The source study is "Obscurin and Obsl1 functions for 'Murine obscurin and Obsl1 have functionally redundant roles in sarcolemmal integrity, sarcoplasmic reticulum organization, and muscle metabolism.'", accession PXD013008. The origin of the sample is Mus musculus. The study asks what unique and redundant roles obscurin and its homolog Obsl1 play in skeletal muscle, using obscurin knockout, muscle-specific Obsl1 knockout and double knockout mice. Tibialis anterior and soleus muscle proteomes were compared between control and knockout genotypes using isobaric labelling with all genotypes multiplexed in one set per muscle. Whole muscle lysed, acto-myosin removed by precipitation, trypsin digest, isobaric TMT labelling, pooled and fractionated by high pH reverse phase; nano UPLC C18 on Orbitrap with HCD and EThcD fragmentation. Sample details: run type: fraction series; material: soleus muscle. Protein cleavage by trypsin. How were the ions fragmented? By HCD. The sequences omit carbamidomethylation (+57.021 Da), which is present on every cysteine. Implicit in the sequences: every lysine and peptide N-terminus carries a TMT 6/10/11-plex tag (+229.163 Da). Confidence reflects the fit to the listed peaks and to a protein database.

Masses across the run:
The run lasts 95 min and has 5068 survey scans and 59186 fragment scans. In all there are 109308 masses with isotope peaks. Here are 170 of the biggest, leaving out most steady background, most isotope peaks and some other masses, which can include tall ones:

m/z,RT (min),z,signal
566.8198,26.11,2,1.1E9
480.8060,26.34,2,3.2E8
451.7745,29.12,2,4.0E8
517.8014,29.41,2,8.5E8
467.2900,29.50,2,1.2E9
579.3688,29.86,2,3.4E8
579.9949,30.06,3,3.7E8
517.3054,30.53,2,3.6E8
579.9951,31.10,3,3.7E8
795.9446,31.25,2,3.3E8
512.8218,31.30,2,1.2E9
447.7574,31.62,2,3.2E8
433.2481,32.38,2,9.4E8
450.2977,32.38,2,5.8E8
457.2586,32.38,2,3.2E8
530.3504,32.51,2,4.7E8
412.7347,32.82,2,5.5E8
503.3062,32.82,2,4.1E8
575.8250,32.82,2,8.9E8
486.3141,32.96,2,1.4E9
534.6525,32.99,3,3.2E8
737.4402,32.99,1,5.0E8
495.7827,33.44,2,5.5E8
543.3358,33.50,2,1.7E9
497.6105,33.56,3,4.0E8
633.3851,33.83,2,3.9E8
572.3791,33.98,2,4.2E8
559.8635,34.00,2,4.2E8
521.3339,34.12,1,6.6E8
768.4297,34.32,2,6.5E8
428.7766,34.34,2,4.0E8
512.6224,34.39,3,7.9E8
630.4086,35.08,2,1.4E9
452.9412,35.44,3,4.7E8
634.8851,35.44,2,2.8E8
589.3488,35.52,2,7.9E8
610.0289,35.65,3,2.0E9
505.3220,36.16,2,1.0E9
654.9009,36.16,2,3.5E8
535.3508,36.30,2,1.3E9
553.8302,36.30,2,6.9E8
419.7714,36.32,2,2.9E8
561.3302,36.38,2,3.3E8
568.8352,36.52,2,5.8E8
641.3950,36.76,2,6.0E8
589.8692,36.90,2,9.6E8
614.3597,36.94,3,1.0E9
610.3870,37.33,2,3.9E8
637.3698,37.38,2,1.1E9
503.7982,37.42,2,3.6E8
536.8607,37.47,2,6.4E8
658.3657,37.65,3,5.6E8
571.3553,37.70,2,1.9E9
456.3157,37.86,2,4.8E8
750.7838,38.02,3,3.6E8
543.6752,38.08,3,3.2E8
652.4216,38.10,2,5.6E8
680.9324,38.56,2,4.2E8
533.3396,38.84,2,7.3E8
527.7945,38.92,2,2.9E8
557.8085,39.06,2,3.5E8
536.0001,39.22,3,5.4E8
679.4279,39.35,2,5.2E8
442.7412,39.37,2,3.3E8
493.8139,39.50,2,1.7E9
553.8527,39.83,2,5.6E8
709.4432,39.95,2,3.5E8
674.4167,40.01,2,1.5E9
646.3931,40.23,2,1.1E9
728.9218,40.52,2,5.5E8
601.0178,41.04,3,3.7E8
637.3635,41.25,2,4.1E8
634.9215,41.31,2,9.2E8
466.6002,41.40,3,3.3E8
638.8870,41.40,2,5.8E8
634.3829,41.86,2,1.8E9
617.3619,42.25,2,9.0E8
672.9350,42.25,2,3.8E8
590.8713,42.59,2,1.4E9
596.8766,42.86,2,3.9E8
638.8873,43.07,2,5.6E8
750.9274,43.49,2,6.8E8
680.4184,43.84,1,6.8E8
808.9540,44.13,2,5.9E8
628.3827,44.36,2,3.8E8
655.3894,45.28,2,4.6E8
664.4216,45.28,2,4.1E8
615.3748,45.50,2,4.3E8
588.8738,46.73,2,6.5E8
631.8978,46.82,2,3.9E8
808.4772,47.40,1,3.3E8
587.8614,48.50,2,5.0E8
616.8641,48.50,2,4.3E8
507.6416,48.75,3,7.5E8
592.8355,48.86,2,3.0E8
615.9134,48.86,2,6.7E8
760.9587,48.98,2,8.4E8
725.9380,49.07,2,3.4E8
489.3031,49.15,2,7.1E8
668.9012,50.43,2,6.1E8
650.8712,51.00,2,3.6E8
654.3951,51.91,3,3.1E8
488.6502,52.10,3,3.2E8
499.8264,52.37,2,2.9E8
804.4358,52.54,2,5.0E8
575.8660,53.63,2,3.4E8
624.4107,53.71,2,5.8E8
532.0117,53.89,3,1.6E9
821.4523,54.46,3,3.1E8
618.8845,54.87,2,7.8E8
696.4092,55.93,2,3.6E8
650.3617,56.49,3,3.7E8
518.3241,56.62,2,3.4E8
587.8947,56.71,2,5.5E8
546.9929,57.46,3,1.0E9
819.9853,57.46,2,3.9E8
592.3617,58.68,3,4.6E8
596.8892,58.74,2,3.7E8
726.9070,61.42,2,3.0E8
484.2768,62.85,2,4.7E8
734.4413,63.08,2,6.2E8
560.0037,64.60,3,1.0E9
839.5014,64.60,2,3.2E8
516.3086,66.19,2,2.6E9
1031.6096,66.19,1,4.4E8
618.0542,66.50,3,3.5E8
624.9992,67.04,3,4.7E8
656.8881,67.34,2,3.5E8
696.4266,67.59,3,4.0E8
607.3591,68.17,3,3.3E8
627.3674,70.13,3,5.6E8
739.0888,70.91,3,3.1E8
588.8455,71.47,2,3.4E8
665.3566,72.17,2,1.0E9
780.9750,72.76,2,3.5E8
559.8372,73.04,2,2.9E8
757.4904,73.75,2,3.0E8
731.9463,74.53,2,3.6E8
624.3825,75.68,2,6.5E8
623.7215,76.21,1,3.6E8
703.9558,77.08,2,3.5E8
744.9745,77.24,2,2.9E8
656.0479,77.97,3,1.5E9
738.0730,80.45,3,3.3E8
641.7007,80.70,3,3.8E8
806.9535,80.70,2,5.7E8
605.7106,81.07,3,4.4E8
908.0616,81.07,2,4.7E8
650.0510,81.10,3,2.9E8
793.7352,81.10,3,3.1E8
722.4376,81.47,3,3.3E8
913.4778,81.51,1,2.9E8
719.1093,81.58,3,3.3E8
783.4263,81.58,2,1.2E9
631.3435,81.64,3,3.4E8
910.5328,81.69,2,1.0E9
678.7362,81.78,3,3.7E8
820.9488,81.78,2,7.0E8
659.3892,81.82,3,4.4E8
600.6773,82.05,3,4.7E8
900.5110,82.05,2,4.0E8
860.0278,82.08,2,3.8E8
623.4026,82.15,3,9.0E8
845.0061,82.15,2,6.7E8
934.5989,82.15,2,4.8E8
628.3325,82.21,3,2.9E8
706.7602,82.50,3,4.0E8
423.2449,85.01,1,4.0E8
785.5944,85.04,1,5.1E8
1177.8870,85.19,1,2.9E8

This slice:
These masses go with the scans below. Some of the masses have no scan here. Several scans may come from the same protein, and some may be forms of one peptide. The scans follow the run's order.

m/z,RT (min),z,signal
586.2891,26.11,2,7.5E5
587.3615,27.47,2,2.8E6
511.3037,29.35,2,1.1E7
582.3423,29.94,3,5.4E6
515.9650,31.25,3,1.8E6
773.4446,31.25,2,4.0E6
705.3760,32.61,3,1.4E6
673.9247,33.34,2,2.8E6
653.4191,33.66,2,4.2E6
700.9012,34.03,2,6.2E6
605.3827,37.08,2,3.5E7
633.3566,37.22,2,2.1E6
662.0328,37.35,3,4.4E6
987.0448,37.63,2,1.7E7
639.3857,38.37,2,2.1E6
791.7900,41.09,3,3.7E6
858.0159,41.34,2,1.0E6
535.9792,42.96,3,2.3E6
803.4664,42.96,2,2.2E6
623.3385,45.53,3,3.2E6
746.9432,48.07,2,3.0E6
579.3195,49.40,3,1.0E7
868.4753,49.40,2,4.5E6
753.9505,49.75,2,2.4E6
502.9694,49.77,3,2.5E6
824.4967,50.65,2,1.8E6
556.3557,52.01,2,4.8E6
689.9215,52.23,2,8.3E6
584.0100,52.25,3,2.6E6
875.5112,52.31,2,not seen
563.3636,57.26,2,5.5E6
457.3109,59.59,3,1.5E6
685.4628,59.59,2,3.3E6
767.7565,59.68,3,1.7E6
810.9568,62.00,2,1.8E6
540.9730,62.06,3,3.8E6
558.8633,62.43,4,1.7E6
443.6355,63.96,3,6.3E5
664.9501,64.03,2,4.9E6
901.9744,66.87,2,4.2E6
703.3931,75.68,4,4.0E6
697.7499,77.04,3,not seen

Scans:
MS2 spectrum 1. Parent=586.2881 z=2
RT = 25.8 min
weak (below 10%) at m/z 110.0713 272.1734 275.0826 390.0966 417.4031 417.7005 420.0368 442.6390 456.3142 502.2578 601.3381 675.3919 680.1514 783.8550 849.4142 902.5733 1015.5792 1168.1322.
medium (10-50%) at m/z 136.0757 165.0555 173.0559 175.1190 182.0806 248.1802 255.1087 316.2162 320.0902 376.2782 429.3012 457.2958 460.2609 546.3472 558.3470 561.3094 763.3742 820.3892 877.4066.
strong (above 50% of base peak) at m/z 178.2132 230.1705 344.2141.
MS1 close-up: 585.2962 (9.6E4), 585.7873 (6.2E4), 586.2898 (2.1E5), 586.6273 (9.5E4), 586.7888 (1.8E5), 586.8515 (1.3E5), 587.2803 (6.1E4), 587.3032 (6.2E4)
Proposed peptide: TETSDGGLY - 99%
Identified fragments: imm. Y = 136.0757, y1 = 182.0806, cleaved tag = 230.1705, b2 = 460.2609, b3 = 561.3094, b5 = 763.3742, b6 = 820.3892, a7 = 849.4142, b7 = 877.4066

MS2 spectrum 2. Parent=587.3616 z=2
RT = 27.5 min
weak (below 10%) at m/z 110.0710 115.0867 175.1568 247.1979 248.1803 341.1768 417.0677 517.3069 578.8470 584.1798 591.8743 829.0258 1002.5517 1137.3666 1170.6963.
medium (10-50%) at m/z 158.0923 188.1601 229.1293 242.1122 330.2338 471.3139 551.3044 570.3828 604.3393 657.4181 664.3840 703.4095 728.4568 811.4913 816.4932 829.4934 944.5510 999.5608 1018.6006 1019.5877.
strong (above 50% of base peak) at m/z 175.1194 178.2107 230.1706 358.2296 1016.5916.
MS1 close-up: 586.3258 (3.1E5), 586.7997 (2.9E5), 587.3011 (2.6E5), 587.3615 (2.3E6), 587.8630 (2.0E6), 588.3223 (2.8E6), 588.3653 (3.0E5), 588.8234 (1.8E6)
Proposed peptide: QIVSATVAR - 99%
Identified fragments: y1-17 = 158.0923, y1 = 175.1194, y2-17 = 229.1293, cleaved tag = 230.1706, a1 = 330.2338, b1 = 358.2296, b2 = 471.3139, y5 = 517.3069, b3 = 570.3828, p-17^2+ = 578.8470, y6 = 604.3393, b4 = 657.4181, y7 = 703.4095, b5 = 728.4568, b6-18 = 811.4913, y8 = 816.4932, b6 = 829.4934

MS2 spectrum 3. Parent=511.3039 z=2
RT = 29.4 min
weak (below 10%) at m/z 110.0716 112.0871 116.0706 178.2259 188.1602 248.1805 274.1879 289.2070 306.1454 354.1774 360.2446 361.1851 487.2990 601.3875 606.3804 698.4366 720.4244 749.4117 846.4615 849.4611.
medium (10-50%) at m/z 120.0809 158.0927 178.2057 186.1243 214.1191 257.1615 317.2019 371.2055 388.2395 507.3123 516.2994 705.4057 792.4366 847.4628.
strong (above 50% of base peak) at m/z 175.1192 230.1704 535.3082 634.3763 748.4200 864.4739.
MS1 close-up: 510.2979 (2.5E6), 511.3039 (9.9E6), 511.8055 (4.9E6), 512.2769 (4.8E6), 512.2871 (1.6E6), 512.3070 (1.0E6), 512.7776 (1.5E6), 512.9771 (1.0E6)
Proposed peptide: SAFVNVR - 99%
Identified fragments: imm. R-17 = 112.0871, imm. F = 120.0809, y1-17 = 158.0927, y1 = 175.1192, internal VN-28 = 186.1243, internal VN = 214.1191, cleaved tag = 230.1704, y2-17 = 257.1615, y2 = 274.1879, a1 = 289.2070, b1 = 317.2019, a2 = 360.2446, internal FVN = 361.1851, y3-17 = 371.2055, b2 = 388.2395, y4 = 487.2990, a3 = 507.3123, b3 = 535.3082, a4 = 606.3804, b4 = 634.3763, y6 = 705.4057, a5 = 720.4244, b5 = 748.4200

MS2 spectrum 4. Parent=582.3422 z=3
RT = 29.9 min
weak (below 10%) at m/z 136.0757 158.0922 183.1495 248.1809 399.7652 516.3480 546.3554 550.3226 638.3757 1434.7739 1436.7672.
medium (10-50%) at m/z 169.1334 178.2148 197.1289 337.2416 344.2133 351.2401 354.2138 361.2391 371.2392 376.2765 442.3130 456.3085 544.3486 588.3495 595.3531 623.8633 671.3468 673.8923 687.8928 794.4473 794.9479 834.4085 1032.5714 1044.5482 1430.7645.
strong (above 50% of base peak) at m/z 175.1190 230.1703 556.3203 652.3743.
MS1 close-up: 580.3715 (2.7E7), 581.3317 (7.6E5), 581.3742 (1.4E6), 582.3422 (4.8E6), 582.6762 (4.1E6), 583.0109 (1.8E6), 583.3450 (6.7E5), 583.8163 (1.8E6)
Proposed peptide: NKPIYDGGAPVR - 99%
Identified fragments: imm. Y = 136.0757, y1-17 = 158.0922, internal PV-28 = 169.1334, y1 = 175.1190, internal PV = 197.1289, cleaved tag = 230.1703, b1 = 344.2133, b2^2+ = 351.2401, y3-17 = 354.2138, y3 = 371.2392, b3^2+ = 399.7652, b4^2+ = 456.3085, y6 = 556.3203, b6^2+ = 595.3531, b7^2+ = 623.8633, b8^2+ = 652.3743, y7 = 671.3468, b9^2+ = 687.8928, y8 = 834.4085, y10 = 1044.5482

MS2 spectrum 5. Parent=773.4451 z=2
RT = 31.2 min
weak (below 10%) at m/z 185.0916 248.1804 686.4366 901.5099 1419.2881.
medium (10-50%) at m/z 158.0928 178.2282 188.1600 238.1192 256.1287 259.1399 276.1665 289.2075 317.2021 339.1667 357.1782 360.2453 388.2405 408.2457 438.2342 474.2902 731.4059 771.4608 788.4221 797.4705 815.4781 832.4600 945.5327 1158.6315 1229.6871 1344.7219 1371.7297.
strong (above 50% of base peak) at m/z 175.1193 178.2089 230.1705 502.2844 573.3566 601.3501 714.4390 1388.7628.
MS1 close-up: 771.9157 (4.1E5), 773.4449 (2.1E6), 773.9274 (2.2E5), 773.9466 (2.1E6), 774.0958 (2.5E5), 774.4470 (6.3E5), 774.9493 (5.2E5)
Proposed peptide: SANVLTPSATVTR - 99%
Identified fragments: y1-17 = 158.0928, y1 = 175.1193, internal PS = 185.0916, cleaved tag = 230.1705, internal PSA-18 = 238.1192, internal PSA = 256.1287, y2-17 = 259.1399, y2 = 276.1665, a1 = 289.2075, b1 = 317.2021, internal TPSA = 357.1782, a2 = 360.2453, b2 = 388.2405, a3 = 474.2902, b3 = 502.2844, a4 = 573.3566, b4 = 601.3501, a5 = 686.4366, b5 = 714.4390, y7 = 731.4059, b6-18 = 797.4705, b6 = 815.4781, y8 = 832.4600, y9 = 945.5327, y11 = 1158.6315, y12 = 1229.6871

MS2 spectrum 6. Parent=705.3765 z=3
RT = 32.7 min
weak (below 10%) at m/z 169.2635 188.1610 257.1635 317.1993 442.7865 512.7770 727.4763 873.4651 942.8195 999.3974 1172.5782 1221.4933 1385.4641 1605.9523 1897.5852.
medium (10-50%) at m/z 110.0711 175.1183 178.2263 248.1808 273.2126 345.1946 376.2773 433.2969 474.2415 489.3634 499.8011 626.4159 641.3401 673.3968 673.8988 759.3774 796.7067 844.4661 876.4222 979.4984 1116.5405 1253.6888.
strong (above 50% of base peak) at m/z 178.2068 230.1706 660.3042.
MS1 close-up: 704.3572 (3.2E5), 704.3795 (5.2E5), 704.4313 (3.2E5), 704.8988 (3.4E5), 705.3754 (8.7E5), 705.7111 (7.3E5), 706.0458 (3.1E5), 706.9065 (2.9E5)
Proposed peptide: DEADVLEDDRTHIK - 99%
Identified fragments: imm. H = 110.0711, cleaved tag = 230.1706, a1 = 317.1993, b1 = 345.1946, y1 = 376.2773, b2 = 474.2415, y2 = 489.3634, y6^2+ = 499.8011, y3 = 626.4159, b4 = 660.3042, y4 = 727.4763, b5 = 759.3774, b8 = 1116.5405

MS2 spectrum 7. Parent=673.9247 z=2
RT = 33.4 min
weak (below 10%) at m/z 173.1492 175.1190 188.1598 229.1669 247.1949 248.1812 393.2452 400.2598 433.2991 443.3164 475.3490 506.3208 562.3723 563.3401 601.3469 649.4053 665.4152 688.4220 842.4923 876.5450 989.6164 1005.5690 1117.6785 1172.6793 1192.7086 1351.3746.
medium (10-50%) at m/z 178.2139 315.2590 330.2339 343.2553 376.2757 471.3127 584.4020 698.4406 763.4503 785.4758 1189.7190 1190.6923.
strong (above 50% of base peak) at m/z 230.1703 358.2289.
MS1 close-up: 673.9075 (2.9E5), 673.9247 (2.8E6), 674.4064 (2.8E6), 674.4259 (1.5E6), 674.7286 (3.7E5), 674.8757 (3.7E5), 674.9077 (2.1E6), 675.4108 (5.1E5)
Proposed peptide: QLINSSVK - 99%
Identified fragments: cleaved tag = 230.1703, a1 = 330.2339, b1 = 358.2289, y1 = 376.2757, a2 = 443.3164, b2 = 471.3127, y2 = 475.3490, y3 = 562.3723, b3 = 584.4020, y4 = 649.4053, p-17^2+ = 665.4152, b4 = 698.4406, y5 = 763.4503, b5 = 785.4758, y6 = 876.5450, y7 = 989.6164

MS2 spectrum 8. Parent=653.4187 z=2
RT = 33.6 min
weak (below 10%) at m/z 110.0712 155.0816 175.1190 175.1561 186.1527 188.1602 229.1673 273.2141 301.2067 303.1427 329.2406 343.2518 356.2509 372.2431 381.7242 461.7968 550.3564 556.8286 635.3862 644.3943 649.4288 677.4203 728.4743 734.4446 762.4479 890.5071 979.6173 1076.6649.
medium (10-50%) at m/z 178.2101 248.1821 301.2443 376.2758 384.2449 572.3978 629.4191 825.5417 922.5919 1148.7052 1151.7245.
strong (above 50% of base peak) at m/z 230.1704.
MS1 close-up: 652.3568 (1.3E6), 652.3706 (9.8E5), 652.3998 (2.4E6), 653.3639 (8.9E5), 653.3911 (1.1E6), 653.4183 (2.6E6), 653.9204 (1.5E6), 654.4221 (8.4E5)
Proposed peptide: PGPPVGPVK - 99%
Identified fragments: cleaved tag = 230.1704, a2 = 356.2509, y1 = 376.2758, b2 = 384.2449, y7^2+ = 461.7968, y3 = 572.3978, y4 = 629.4191, a5 = 649.4288, b5 = 677.4203, b6 = 734.4446, y6 = 825.5417, y7 = 922.5919, y8 = 979.6173

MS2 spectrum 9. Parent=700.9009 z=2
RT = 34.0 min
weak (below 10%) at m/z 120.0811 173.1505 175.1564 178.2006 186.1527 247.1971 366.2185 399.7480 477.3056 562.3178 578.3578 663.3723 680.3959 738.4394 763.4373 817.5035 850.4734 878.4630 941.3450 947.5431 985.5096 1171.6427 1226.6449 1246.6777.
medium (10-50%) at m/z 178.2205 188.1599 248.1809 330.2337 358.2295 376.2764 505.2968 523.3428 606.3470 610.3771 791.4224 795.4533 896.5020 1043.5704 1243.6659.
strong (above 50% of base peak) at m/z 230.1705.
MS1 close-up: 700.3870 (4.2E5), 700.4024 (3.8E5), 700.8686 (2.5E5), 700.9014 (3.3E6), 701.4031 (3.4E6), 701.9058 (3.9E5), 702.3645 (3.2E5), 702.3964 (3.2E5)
Proposed peptide: QFTGQSFK - 99%
Identified fragments: imm. F = 120.0811, cleaved tag = 230.1705, a1 = 330.2337, b1 = 358.2295, y1 = 376.2764, a2 = 477.3056, b2 = 505.2968, y2 = 523.3428, a3 = 578.3578, b3 = 606.3470, y3 = 610.3771, b4 = 663.3723, y4 = 738.4394, b5 = 791.4224, y5 = 795.4533, b6 = 878.4630, y6 = 896.5020, y7 = 1043.5704

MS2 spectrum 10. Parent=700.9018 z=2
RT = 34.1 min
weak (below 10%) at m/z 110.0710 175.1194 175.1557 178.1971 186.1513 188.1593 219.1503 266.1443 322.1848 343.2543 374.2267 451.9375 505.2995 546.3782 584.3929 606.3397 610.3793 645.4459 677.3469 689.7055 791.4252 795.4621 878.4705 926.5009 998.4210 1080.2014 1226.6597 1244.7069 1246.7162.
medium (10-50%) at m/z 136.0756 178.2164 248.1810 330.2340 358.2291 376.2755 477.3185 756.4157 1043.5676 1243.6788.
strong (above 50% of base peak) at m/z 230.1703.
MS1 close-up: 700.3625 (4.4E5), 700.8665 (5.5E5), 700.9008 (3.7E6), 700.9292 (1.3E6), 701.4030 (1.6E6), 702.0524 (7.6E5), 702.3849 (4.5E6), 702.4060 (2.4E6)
The same precursor as scan 9 and at about the same time. Shared peaks include scan 9's b2, b3, b5, b6, y1, y3, y5 and y7.
Proposed peptide: QFTGQSFK - 98%
Identified fragments: cleaved tag = 230.1703, a1 = 330.2340, b1 = 358.2291, y1 = 376.2755, b2 = 505.2995, b3 = 606.3397, y3 = 610.3793, b5 = 791.4252, y5 = 795.4621, b6 = 878.4705, y7 = 1043.5676

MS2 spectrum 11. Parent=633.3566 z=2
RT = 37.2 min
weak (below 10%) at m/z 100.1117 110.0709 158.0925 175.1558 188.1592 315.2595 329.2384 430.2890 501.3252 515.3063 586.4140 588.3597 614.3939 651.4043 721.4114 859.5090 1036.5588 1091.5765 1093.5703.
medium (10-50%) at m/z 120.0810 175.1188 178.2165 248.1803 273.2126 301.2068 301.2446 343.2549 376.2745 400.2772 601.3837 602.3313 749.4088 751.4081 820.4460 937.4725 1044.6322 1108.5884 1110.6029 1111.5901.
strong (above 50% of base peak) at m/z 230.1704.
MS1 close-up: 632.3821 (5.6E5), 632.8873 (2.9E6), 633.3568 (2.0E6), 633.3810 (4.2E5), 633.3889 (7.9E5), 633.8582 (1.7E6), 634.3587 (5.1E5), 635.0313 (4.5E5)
Proposed peptide: VGESFALTGR - 99%
Identified fragments: imm. F = 120.0810, y1-17 = 158.0925, y1 = 175.1188, cleaved tag = 230.1704, a1 = 301.2446, b1 = 329.2384, b3 = 515.3063, b4 = 602.3313, a5 = 721.4114, b5 = 749.4088, y7 = 751.4081, b6 = 820.4460, y9 = 937.4725, b9 = 1091.5765

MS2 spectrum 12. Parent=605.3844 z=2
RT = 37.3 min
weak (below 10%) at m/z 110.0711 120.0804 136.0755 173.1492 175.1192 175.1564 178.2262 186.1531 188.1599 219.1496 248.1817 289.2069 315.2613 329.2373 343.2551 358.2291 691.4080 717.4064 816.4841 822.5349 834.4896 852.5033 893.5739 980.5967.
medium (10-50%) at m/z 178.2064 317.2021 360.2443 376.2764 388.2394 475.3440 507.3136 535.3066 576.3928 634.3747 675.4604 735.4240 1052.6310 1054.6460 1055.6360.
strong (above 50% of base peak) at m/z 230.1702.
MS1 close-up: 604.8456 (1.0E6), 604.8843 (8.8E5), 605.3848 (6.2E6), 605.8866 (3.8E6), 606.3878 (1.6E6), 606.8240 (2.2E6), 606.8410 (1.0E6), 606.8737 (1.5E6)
Proposed peptide: SAFVTVK - 99%
Identified fragments: imm. F = 120.0804, cleaved tag = 230.1702, a1 = 289.2069, b1 = 317.2021, a2 = 360.2443, y1 = 376.2764, b2 = 388.2394, y2 = 475.3440, a3 = 507.3136, b3 = 535.3066, y3 = 576.3928, b4 = 634.3747, y4 = 675.4604, b5-18 = 717.4064, b5 = 735.4240, b6-18 = 816.4841, y5 = 822.5349, b6 = 834.4896, y6 = 893.5739

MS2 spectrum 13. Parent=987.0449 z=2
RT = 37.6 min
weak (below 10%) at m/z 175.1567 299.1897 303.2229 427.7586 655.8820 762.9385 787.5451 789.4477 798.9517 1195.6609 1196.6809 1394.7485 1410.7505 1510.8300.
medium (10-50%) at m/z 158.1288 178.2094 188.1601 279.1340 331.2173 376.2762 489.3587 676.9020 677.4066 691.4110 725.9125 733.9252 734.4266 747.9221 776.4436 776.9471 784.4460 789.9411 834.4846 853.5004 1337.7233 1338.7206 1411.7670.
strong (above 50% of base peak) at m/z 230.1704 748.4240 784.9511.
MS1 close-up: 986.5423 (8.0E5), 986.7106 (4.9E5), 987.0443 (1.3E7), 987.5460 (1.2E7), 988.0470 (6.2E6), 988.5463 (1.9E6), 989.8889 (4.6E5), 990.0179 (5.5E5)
Proposed peptide: GTYTITASNRLGSVFR with an M+1 precursor - 60%
Identified fragments: cleaved tag = 230.1704, y7 = 834.4846

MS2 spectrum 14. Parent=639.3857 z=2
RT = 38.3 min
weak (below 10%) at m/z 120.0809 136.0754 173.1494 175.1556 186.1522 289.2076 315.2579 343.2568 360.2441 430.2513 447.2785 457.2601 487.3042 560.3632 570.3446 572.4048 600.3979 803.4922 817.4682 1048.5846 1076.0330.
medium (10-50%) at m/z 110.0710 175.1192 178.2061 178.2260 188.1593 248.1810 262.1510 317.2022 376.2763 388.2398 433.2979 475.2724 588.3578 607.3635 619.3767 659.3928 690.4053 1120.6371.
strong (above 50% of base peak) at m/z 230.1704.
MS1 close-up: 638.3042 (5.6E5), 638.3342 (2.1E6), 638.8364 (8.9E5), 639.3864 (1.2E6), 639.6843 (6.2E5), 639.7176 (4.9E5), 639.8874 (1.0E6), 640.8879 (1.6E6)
Proposed peptide: SASLAWGK - 99%
Identified fragments: cleaved tag = 230.1704, a1 = 289.2076, b1 = 317.2022, a2 = 360.2441, y1 = 376.2763, b2 = 388.2398, y2 = 433.2979, a3 = 447.2785, b3-18 = 457.2601, b3 = 475.2724, a4 = 560.3632, b4-18 = 570.3446, b4 = 588.3578, y3 = 619.3767, b5 = 659.3928, y5 = 803.4922

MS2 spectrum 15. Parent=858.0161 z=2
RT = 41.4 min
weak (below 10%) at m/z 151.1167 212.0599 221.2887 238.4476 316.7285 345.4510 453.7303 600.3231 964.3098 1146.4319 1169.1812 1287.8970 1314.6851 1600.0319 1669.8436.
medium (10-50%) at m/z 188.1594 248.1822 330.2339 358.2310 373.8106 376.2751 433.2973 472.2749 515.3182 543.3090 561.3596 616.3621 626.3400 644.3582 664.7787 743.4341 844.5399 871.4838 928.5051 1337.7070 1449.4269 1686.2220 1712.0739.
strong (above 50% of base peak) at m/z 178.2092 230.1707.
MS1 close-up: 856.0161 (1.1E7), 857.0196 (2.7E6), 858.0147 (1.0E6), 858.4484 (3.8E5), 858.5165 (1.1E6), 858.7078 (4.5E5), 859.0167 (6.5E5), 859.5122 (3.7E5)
Proposed peptide: QNATVQGLIQGK - 99%
Identified fragments: cleaved tag = 230.1707, a1 = 330.2339, b1 = 358.2310, y1 = 376.2751, y2 = 433.2973, b2 = 472.2749, a3 = 515.3182, b3 = 543.3090, y3 = 561.3596, a4 = 616.3621, b4-18 = 626.3400, b4 = 644.3582, b5 = 743.4341, y6 = 844.5399, b6 = 871.4838, b7 = 928.5051

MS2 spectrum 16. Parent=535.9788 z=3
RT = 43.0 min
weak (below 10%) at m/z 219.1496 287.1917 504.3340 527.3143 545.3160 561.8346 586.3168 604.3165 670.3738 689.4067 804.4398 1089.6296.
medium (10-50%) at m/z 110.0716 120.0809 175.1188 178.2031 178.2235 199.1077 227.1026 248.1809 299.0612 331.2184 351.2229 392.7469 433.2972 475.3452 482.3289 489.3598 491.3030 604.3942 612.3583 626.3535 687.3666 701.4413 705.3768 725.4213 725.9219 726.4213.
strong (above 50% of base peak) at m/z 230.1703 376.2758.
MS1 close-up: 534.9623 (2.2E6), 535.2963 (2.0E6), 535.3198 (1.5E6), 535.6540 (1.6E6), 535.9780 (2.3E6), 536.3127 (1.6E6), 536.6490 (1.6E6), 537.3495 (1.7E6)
Proposed peptide: TWSTVTPEVK - 99%
Identified fragments: cleaved tag = 230.1703, b1 = 331.2184, y4^2+ = 351.2229, y1 = 376.2758, y5-18^2+ = 392.7469, y2 = 475.3452, y8^2+ = 545.3160, b3-18 = 586.3168, y3 = 604.3942, b4-18 = 687.3666, y4 = 701.4413, b4 = 705.3768, b5 = 804.4398, y8 = 1089.6296

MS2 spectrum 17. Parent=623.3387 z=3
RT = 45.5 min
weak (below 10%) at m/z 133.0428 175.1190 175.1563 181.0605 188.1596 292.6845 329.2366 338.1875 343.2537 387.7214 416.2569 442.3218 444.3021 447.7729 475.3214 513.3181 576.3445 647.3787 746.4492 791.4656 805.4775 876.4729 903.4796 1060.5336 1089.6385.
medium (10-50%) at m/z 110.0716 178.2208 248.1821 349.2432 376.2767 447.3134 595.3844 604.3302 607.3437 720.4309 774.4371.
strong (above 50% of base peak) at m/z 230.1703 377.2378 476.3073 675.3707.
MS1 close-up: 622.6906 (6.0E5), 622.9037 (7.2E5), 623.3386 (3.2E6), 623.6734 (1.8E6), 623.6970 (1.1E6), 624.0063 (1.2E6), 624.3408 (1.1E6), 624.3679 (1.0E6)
Proposed peptide: LTCAVESSALCAK - 99%
Identified fragments: imm. C(cam) = 133.0428, cleaved tag = 230.1703, b1 = 343.2537, y1 = 376.2767, y5-17^2+ = 387.7214, b2 = 444.3021, y2 = 447.3134, a3 = 576.3445, b3 = 604.3302, y3 = 607.3437, a4 = 647.3787, b4 = 675.3707, y4 = 720.4309, b5 = 774.4371, y5 = 791.4656, b6 = 903.4796

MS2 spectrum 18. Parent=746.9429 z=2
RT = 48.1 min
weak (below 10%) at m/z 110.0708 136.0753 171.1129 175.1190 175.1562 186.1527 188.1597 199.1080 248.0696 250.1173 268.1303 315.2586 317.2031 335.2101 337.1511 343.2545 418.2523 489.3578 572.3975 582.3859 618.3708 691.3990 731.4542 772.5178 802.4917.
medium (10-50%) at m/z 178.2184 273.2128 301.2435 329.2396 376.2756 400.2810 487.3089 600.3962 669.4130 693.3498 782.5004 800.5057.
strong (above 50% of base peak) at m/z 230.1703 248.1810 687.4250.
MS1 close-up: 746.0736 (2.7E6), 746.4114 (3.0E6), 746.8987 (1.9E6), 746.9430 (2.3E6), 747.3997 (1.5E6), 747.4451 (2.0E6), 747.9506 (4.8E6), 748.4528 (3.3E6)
Proposed peptide: STVTLAWEK - 80%
Identified fragments: cleaved tag = 230.1703, b1 = 317.2031, y1 = 376.2756, b2 = 418.2523, y2-18 = 487.3089, b4 = 618.3708, y3 = 691.3990, b5 = 731.4542, b6 = 802.4917

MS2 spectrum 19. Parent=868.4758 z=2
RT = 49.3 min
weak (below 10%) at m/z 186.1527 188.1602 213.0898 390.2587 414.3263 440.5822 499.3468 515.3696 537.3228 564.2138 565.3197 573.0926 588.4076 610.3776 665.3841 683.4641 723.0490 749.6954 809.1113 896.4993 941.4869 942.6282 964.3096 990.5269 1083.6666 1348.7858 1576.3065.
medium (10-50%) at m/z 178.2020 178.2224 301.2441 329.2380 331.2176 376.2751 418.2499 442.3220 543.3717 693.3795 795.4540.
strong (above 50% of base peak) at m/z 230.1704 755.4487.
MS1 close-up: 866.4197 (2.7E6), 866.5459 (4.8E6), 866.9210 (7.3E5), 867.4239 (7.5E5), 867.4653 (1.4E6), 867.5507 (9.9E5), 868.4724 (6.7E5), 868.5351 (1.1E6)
Compared with scan 10, this peptide measures about 335.15 Da heavier. Shared peaks include that scan's y1, y3 and y5. Moved by the same mass: that scan's b1 to 693.3795 (b4 here), b3 to 941.4869 (b6 here).
Proposed peptide: TSFQFTGQSFK - 99%
Identified fragments: cleaved tag = 230.1704, b1 = 331.2176, y1 = 376.2751, a2 = 390.2587, b2 = 418.2499, a3 = 537.3228, b3 = 565.3197, y3 = 610.3776, a4 = 665.3841, b4 = 693.3795, y5 = 795.4540, y6 = 896.4993, b6 = 941.4869

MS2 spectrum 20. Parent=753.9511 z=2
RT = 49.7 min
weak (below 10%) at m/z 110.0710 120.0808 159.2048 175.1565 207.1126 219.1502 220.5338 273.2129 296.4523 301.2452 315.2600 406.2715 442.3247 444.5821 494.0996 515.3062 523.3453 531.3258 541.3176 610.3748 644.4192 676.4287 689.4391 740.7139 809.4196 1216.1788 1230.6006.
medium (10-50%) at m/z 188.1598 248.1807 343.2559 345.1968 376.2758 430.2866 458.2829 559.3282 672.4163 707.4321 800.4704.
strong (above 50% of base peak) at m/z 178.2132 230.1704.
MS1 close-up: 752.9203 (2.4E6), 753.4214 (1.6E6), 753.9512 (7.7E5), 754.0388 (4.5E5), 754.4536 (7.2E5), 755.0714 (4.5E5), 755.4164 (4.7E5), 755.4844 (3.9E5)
Proposed peptide: DLTIQPSFK - 99%
Identified fragments: imm. F = 120.0808, cleaved tag = 230.1704, b1 = 345.1968, y1 = 376.2758, a2 = 430.2866, b2 = 458.2829, y2 = 523.3453, a3 = 531.3258, b3-18 = 541.3176, b3 = 559.3282, y3 = 610.3748, a4 = 644.4192, b4 = 672.4163, y4 = 707.4321, b5 = 800.4704

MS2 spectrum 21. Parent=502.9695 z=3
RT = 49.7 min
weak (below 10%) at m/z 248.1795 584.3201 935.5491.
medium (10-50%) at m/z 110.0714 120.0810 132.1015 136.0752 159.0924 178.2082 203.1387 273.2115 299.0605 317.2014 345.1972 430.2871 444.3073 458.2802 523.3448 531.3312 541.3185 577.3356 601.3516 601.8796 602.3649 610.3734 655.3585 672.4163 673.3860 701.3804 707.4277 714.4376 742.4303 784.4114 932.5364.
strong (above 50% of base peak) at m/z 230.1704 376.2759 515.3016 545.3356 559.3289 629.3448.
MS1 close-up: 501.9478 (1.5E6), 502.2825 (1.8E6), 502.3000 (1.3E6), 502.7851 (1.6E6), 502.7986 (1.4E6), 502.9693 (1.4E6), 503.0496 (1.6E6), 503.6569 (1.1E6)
The same neutral mass as scan 20, in a different charge state and at about the same time. Shared peaks include scan 20's b1, b2, b3, b4, y1, y2, y3 and y4.
Proposed peptide: DLTIQPSFK - 99%
Identified fragments: imm. F = 120.0810, cleaved tag = 230.1704, a1 = 317.2014, b1 = 345.1972, y1 = 376.2759, a2 = 430.2871, b2 = 458.2802, y2 = 523.3448, a3 = 531.3312, b3-18 = 541.3185, b3 = 559.3289, y3 = 610.3734, b4 = 672.4163, y4 = 707.4277

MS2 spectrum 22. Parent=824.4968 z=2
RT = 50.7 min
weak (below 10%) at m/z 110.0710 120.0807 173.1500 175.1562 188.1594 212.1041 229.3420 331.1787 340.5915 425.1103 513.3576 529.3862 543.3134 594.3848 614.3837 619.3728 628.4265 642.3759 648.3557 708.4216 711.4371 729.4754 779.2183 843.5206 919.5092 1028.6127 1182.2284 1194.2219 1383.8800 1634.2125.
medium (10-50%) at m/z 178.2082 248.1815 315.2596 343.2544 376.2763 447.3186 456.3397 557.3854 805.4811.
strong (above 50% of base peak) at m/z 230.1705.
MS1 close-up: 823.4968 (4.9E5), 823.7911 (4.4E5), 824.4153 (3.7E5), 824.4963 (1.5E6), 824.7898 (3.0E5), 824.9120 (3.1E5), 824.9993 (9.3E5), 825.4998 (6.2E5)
Proposed peptide: ILTATNPGGFAK - 99%
Identified fragments: imm. F = 120.0807, internal NP = 212.1041, cleaved tag = 230.1705, a1 = 315.2596, b1 = 343.2544, y1 = 376.2763, y2 = 447.3186, b2 = 456.3397, a3 = 529.3862, b3 = 557.3854, y3 = 594.3848, b4 = 628.4265, y5 = 708.4216, b5 = 729.4754, y6 = 805.4811, b6 = 843.5206, y7 = 919.5092

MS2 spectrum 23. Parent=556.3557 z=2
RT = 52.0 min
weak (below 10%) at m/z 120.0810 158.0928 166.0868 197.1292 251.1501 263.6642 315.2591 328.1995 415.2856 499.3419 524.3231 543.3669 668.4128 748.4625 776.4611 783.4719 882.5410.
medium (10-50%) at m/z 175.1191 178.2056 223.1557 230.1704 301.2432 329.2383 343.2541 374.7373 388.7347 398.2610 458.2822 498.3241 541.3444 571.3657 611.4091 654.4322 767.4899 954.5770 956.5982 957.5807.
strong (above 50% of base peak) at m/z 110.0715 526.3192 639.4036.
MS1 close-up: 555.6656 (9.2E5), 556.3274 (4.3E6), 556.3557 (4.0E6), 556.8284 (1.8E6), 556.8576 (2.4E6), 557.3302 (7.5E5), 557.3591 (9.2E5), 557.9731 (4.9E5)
Proposed peptide: VEIPVLGR - 99%
Identified fragments: y1-17 = 158.0928, y1 = 175.1191, cleaved tag = 230.1704, a1 = 301.2432, y3-17 = 328.1995, b1 = 329.2383, b2 = 458.2822, y5-17 = 524.3231, y5 = 541.3444, a3 = 543.3669, b3 = 571.3657, y6 = 654.4322, b4 = 668.4128, b5 = 767.4899, y7 = 783.4719

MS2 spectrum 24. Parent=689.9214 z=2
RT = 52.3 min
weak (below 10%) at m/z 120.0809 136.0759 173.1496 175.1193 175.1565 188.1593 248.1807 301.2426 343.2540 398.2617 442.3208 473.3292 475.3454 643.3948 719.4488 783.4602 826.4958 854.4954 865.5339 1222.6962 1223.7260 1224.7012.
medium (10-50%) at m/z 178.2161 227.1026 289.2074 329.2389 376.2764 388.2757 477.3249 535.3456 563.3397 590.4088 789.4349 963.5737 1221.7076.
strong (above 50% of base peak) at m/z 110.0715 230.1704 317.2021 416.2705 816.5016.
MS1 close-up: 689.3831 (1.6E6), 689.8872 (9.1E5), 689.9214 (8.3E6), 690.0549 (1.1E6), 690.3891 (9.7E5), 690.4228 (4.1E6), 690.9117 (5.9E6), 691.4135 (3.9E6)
Proposed peptide: SVFPELTK - 99%
Identified fragments: imm. F = 120.0809, internal PE = 227.1026, cleaved tag = 230.1704, a1 = 289.2074, b1 = 317.2021, y1 = 376.2764, a2 = 388.2757, b2-18 = 398.2617, b2 = 416.2705, y2 = 477.3249, a3 = 535.3456, b3 = 563.3397, y3 = 590.4088, y4 = 719.4488, b5 = 789.4349, y5 = 816.5016, y6 = 963.5737

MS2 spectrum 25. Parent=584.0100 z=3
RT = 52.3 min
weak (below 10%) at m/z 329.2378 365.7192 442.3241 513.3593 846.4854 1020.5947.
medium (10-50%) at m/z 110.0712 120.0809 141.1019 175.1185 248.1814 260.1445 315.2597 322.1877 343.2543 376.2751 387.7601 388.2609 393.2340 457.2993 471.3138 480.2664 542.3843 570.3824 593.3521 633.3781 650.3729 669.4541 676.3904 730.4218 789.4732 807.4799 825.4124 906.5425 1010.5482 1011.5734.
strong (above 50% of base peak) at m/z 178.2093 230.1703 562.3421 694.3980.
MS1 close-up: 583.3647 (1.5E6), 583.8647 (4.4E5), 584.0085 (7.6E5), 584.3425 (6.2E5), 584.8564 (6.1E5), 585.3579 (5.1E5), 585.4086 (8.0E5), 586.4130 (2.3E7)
Proposed peptide: YSLTLVNPAGEK - 99%
Identified fragments: cleaved tag = 230.1703, y5^2+ = 365.7192, y1 = 376.2751, b1 = 393.2340, b2 = 480.2664, y3 = 562.3421, b3 = 593.3521, y4 = 633.3781, b4-18 = 676.3904, b4 = 694.3980, b5-18 = 789.4732, b5 = 807.4799, b6 = 906.5425, b7 = 1020.5947

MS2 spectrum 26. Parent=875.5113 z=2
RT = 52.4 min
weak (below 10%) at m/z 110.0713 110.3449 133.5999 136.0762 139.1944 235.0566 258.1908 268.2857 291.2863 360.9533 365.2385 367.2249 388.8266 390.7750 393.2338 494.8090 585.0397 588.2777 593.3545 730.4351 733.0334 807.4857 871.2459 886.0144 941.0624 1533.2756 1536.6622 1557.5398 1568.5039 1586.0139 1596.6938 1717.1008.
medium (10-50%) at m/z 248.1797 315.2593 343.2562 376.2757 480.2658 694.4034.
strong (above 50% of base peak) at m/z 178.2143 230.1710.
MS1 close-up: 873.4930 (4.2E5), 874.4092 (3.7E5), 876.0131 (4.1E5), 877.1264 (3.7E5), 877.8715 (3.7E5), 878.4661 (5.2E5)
Same neutral mass as scan 25, in a different charge state and at about the same time. The peaks in common include scan 25's b1, b2, b3, b4, b5 and y1.
Proposed peptide: YSLTLVNPAGEK - 99%
Identified fragments: imm. Y = 136.0762, cleaved tag = 230.1710, a1 = 365.2385, y1 = 376.2757, b1 = 393.2338, b2 = 480.2658, b3 = 593.3545, b4 = 694.4034, y5 = 730.4351, b5 = 807.4857

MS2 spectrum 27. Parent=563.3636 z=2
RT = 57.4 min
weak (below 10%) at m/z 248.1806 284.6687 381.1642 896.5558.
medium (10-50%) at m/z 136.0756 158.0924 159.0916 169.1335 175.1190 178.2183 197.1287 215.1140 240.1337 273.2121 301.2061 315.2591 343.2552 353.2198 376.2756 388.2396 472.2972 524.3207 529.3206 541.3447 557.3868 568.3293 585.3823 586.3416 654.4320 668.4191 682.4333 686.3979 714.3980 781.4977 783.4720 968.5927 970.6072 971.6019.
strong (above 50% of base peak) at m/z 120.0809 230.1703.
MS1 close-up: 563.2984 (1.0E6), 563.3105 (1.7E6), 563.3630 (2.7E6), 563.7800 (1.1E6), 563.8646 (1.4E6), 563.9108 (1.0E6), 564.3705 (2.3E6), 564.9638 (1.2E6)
Proposed peptide: IEIPVIGR - 99%
Identified fragments: y1-17 = 158.0924, y1 = 175.1190, y2-17 = 215.1140, cleaved tag = 230.1703, a1 = 315.2591, b1 = 343.2552, b2 = 472.2972, y5-17 = 524.3207, y5 = 541.3447, a3 = 557.3868, b3 = 585.3823, y6 = 654.4320, b4 = 682.4333, b5 = 781.4977, y7 = 783.4720

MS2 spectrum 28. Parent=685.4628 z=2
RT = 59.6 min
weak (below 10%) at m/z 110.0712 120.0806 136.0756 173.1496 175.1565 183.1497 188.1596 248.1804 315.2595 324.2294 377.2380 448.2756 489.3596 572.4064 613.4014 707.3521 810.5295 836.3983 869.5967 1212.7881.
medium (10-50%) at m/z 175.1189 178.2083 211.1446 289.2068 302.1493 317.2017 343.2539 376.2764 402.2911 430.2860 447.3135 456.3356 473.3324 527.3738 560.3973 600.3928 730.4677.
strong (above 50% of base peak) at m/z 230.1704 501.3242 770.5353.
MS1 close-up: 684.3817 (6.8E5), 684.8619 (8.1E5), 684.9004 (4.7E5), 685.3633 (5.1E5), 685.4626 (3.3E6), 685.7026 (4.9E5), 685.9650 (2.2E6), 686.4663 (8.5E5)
Proposed peptide: SLAVPIIAK - 99%
Identified fragments: internal PI-28 = 183.1497, internal PI = 211.1446, cleaved tag = 230.1704, a1 = 289.2068, b1 = 317.2017, internal PII = 324.2294, y1 = 376.2764, a2 = 402.2911, b2 = 430.2860, y2 = 447.3135, a3 = 473.3324, b3 = 501.3242, y3 = 560.3973, b4 = 600.3928, y5 = 770.5353, b6 = 810.5295, y6 = 869.5967

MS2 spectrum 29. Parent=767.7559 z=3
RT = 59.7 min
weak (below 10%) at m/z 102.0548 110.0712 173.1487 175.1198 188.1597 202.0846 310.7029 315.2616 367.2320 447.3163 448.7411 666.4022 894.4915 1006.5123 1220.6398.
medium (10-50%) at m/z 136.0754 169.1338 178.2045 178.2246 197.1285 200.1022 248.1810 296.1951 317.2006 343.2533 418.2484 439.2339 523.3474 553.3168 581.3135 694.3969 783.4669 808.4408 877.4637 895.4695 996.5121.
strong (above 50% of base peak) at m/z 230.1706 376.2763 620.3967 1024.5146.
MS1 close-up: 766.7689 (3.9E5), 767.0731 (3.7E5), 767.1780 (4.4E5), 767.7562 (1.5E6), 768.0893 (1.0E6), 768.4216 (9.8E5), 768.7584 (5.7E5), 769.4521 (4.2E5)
Proposed peptide: STYLNSEPVVAQYPFK - 99%
Identified fragments: imm. E = 102.0548, imm. Y = 136.0754, internal PV-28 = 169.1338, internal PV = 197.1285, internal AQ = 200.1022, cleaved tag = 230.1706, internal PVV = 296.1951, y3^2+ = 310.7029, b1 = 317.2006, internal PVVA = 367.2320, y1 = 376.2763, b2 = 418.2484, y2 = 523.3474, a3 = 553.3168, b3 = 581.3135, y3 = 620.3967, a4 = 666.4022, b4 = 694.3969, y4 = 783.4669, b5 = 808.4408, b6-18 = 877.4637, y5-17 = 894.4915, b6 = 895.4695, b7-18 = 1006.5123, b7 = 1024.5146, b9 = 1220.6398

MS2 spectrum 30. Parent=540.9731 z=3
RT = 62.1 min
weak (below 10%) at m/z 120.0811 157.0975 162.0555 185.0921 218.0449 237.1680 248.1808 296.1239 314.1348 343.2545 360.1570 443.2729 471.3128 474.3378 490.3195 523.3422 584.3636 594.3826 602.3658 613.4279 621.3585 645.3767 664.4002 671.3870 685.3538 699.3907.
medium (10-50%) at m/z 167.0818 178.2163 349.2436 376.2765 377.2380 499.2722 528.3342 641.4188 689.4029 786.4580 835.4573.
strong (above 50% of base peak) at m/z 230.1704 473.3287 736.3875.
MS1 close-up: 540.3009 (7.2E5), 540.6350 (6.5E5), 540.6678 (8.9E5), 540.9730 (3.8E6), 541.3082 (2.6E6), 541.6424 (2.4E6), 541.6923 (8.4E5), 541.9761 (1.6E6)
Proposed peptide: FPFDVPSEPK - 99%
Identified fragments: imm. F = 120.0811, internal PS-28 = 157.0975, internal PS-18 = 167.0818, internal PS = 185.0921, cleaved tag = 230.1704, y2^2+ = 237.1680, internal PSE-18 = 296.1239, internal PSE = 314.1348, a1 = 349.2436, internal PFD = 360.1570, y1 = 376.2765, b1 = 377.2380, y6^2+ = 443.2729, y2 = 473.3287, y3-18 = 584.3636, y3 = 602.3658, b3 = 621.3585, y4-18 = 671.3870, y4 = 689.4029, b4 = 736.3875, y5 = 786.4580, b5 = 835.4573

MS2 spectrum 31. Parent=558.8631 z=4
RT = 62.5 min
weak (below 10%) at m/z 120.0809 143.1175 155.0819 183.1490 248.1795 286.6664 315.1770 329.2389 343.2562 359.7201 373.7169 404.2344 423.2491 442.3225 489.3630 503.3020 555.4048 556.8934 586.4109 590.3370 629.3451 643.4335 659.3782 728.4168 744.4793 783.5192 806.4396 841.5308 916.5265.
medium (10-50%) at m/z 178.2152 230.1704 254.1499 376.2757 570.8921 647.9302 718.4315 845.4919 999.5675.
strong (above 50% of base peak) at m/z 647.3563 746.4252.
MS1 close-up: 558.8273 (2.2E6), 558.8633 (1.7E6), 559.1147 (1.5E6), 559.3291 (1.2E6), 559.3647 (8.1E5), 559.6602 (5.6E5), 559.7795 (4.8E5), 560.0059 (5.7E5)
Proposed peptide: VIILDKPGPPTGPIK - 99%
Identified fragments: cleaved tag = 230.1704, b1 = 329.2389, y1 = 376.2757, b2 = 442.3225, y2 = 489.3630, b3 = 555.4048, b6^2+ = 570.8921, y3 = 586.4109, y4 = 643.4335, b8^2+ = 647.9302, y5 = 744.4793, b5 = 783.5192, y6 = 841.5308

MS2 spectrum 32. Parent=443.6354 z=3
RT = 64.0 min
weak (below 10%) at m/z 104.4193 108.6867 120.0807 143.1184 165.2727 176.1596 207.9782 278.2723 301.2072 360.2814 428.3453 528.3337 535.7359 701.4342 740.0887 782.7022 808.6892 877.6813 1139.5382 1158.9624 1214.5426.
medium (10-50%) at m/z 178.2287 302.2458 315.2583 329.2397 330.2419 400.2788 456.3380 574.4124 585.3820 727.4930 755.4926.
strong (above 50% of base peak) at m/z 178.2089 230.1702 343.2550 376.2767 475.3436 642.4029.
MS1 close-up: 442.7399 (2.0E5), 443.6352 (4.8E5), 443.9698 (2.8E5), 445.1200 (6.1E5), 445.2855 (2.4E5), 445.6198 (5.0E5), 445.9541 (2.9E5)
Proposed peptide: LIEGLVVK - 99%
Identified fragments: cleaved tag = 230.1702, a1 = 315.2583, b1 = 343.2550, y1 = 376.2767, a2 = 428.3453, b2 = 456.3380, y2 = 475.3436, y3 = 574.4124, b3 = 585.3820, b4 = 642.4029, y5-17 = 727.4930, b5 = 755.4926

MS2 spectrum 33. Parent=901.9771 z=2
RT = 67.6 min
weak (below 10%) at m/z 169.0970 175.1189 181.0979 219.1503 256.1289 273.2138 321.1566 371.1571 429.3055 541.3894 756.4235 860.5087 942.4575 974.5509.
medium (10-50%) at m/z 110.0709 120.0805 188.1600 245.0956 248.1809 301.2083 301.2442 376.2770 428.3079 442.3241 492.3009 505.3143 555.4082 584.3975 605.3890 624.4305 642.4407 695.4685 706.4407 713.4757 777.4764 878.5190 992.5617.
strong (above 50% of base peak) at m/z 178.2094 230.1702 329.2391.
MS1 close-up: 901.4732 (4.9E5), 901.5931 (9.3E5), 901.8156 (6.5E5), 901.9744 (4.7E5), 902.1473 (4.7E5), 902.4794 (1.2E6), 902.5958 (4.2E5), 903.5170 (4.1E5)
Proposed peptide: YVITATNPAGSFVAY - 70%
Identified fragments: imm. F = 120.0805, cleaved tag = 230.1702, b2 = 492.3009, b3 = 605.3890, b4 = 706.4407, b5 = 777.4764, b6-18 = 860.5087, b6 = 878.5190, b7-18 = 974.5509, b7 = 992.5617

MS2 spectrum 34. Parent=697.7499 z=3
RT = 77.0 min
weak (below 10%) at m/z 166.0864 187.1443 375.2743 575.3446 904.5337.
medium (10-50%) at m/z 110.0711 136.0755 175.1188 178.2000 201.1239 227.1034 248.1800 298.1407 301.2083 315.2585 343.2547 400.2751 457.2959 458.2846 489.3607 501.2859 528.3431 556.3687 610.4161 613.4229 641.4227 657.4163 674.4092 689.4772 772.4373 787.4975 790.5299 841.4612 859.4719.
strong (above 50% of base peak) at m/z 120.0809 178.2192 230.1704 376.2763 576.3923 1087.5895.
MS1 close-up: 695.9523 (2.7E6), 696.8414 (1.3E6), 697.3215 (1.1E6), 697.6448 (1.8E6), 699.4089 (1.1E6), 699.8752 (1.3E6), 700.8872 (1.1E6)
Proposed peptide: INVTDSLDLTTLSIK - 99%
Identified fragments: internal VT = 201.1239, cleaved tag = 230.1704, a1 = 315.2585, b1 = 343.2547, y1 = 376.2763, b2 = 457.2959, y2 = 489.3607, b3 = 556.3687, y3 = 576.3923, b4 = 657.4163, y4 = 689.4772, b5 = 772.4373, y5 = 790.5299, b6-18 = 841.4612, b6 = 859.4719, b8 = 1087.5895

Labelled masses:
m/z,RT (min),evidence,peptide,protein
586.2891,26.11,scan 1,TETSDGGLY,Ttn
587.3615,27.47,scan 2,QIVSATVAR,Ttn
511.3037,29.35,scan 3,SAFVNVR,Ttn
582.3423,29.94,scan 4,NKPIYDGGAPVR,Ttn
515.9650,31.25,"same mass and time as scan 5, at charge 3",SANVLTPSATVTR,Ttn
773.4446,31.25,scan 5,SANVLTPSATVTR,Ttn
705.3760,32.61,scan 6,DEADVLEDDRTHIK,Ttn
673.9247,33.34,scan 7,QLINSSVK,Ttn
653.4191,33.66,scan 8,PGPPVGPVK,Ttn
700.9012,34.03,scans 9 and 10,QFTGQSFK,Ttn
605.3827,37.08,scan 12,SAFVTVK,Ttn
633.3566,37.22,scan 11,VGESFALTGR,Ttn
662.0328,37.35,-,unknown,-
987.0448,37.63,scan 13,GTYTITASNRLGSVFR with an M+1 precursor (uncertain),"Ttn, if the peptide is right"
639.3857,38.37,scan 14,SASLAWGK,Ttn
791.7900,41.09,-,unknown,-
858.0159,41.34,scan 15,QNATVQGLIQGK,Ttn
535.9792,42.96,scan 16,TWSTVTPEVK,Ttn
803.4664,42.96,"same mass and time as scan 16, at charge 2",TWSTVTPEVK,Ttn
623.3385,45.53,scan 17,LTCAVESSALCAK,Ttn
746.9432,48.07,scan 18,STVTLAWEK (uncertain),"Ttn, if the peptide is right"
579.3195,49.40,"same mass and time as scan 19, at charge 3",TSFQFTGQSFK,Ttn
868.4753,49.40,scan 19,TSFQFTGQSFK,Ttn
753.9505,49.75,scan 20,DLTIQPSFK,Ttn
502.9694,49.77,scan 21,DLTIQPSFK,Ttn
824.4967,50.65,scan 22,ILTATNPGGFAK,Ttn
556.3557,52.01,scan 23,VEIPVLGR,Ttn
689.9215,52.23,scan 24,SVFPELTK,Ttn
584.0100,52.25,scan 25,YSLTLVNPAGEK,Ttn
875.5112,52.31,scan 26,YSLTLVNPAGEK,Ttn
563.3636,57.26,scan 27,IEIPVIGR,Ttn
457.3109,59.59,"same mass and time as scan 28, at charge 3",SLAVPIIAK,Ttn
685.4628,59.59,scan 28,SLAVPIIAK,Ttn
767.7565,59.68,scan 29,STYLNSEPVVAQYPFK,Ttn
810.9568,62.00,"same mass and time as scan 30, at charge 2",FPFDVPSEPK,Ttn
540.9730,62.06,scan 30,FPFDVPSEPK,Ttn
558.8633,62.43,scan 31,VIILDKPGPPTGPIK,Ttn
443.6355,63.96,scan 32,LIEGLVVK,Ttn
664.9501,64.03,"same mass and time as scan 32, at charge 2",LIEGLVVK,Ttn
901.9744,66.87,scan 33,YVITATNPAGSFVAY (uncertain),"Ttn, if the peptide is right"
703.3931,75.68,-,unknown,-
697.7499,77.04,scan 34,INVTDSLDLTTLSIK,Ttn

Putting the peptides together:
- Scans 1, 2, 3, 4, 5, 6, 7, 8, 9, 10, 11, 12, 14, 15, 16, 17, 19, 20, 21, 22, 23, 24, 25, 26, 27, 28, 29, 30, 31, 32 and 34: 28 peptides of Titin (Ttn, A2ASS6). These scans cover residues 18462-18473, 18621-18630, 18644-18657, 19305-19312, 20136-20148, 20465-20476, 20533-20542, 20876-20885, 22477-22484, 22874-22881, 23322-23333, 23730-23736, 24078-24086, 24113-24128, 25005-25013, 25065-25079, 25894-25900, 26096-26104, 26120-26127, 26194-26202, 26813-26824, 30578-30585, 31615-31629, 34272-34279, 34524-34536, 34591-34601 and 34703-34711 of its 35213 residues. Scans 13, 18 and 33 may belong here too.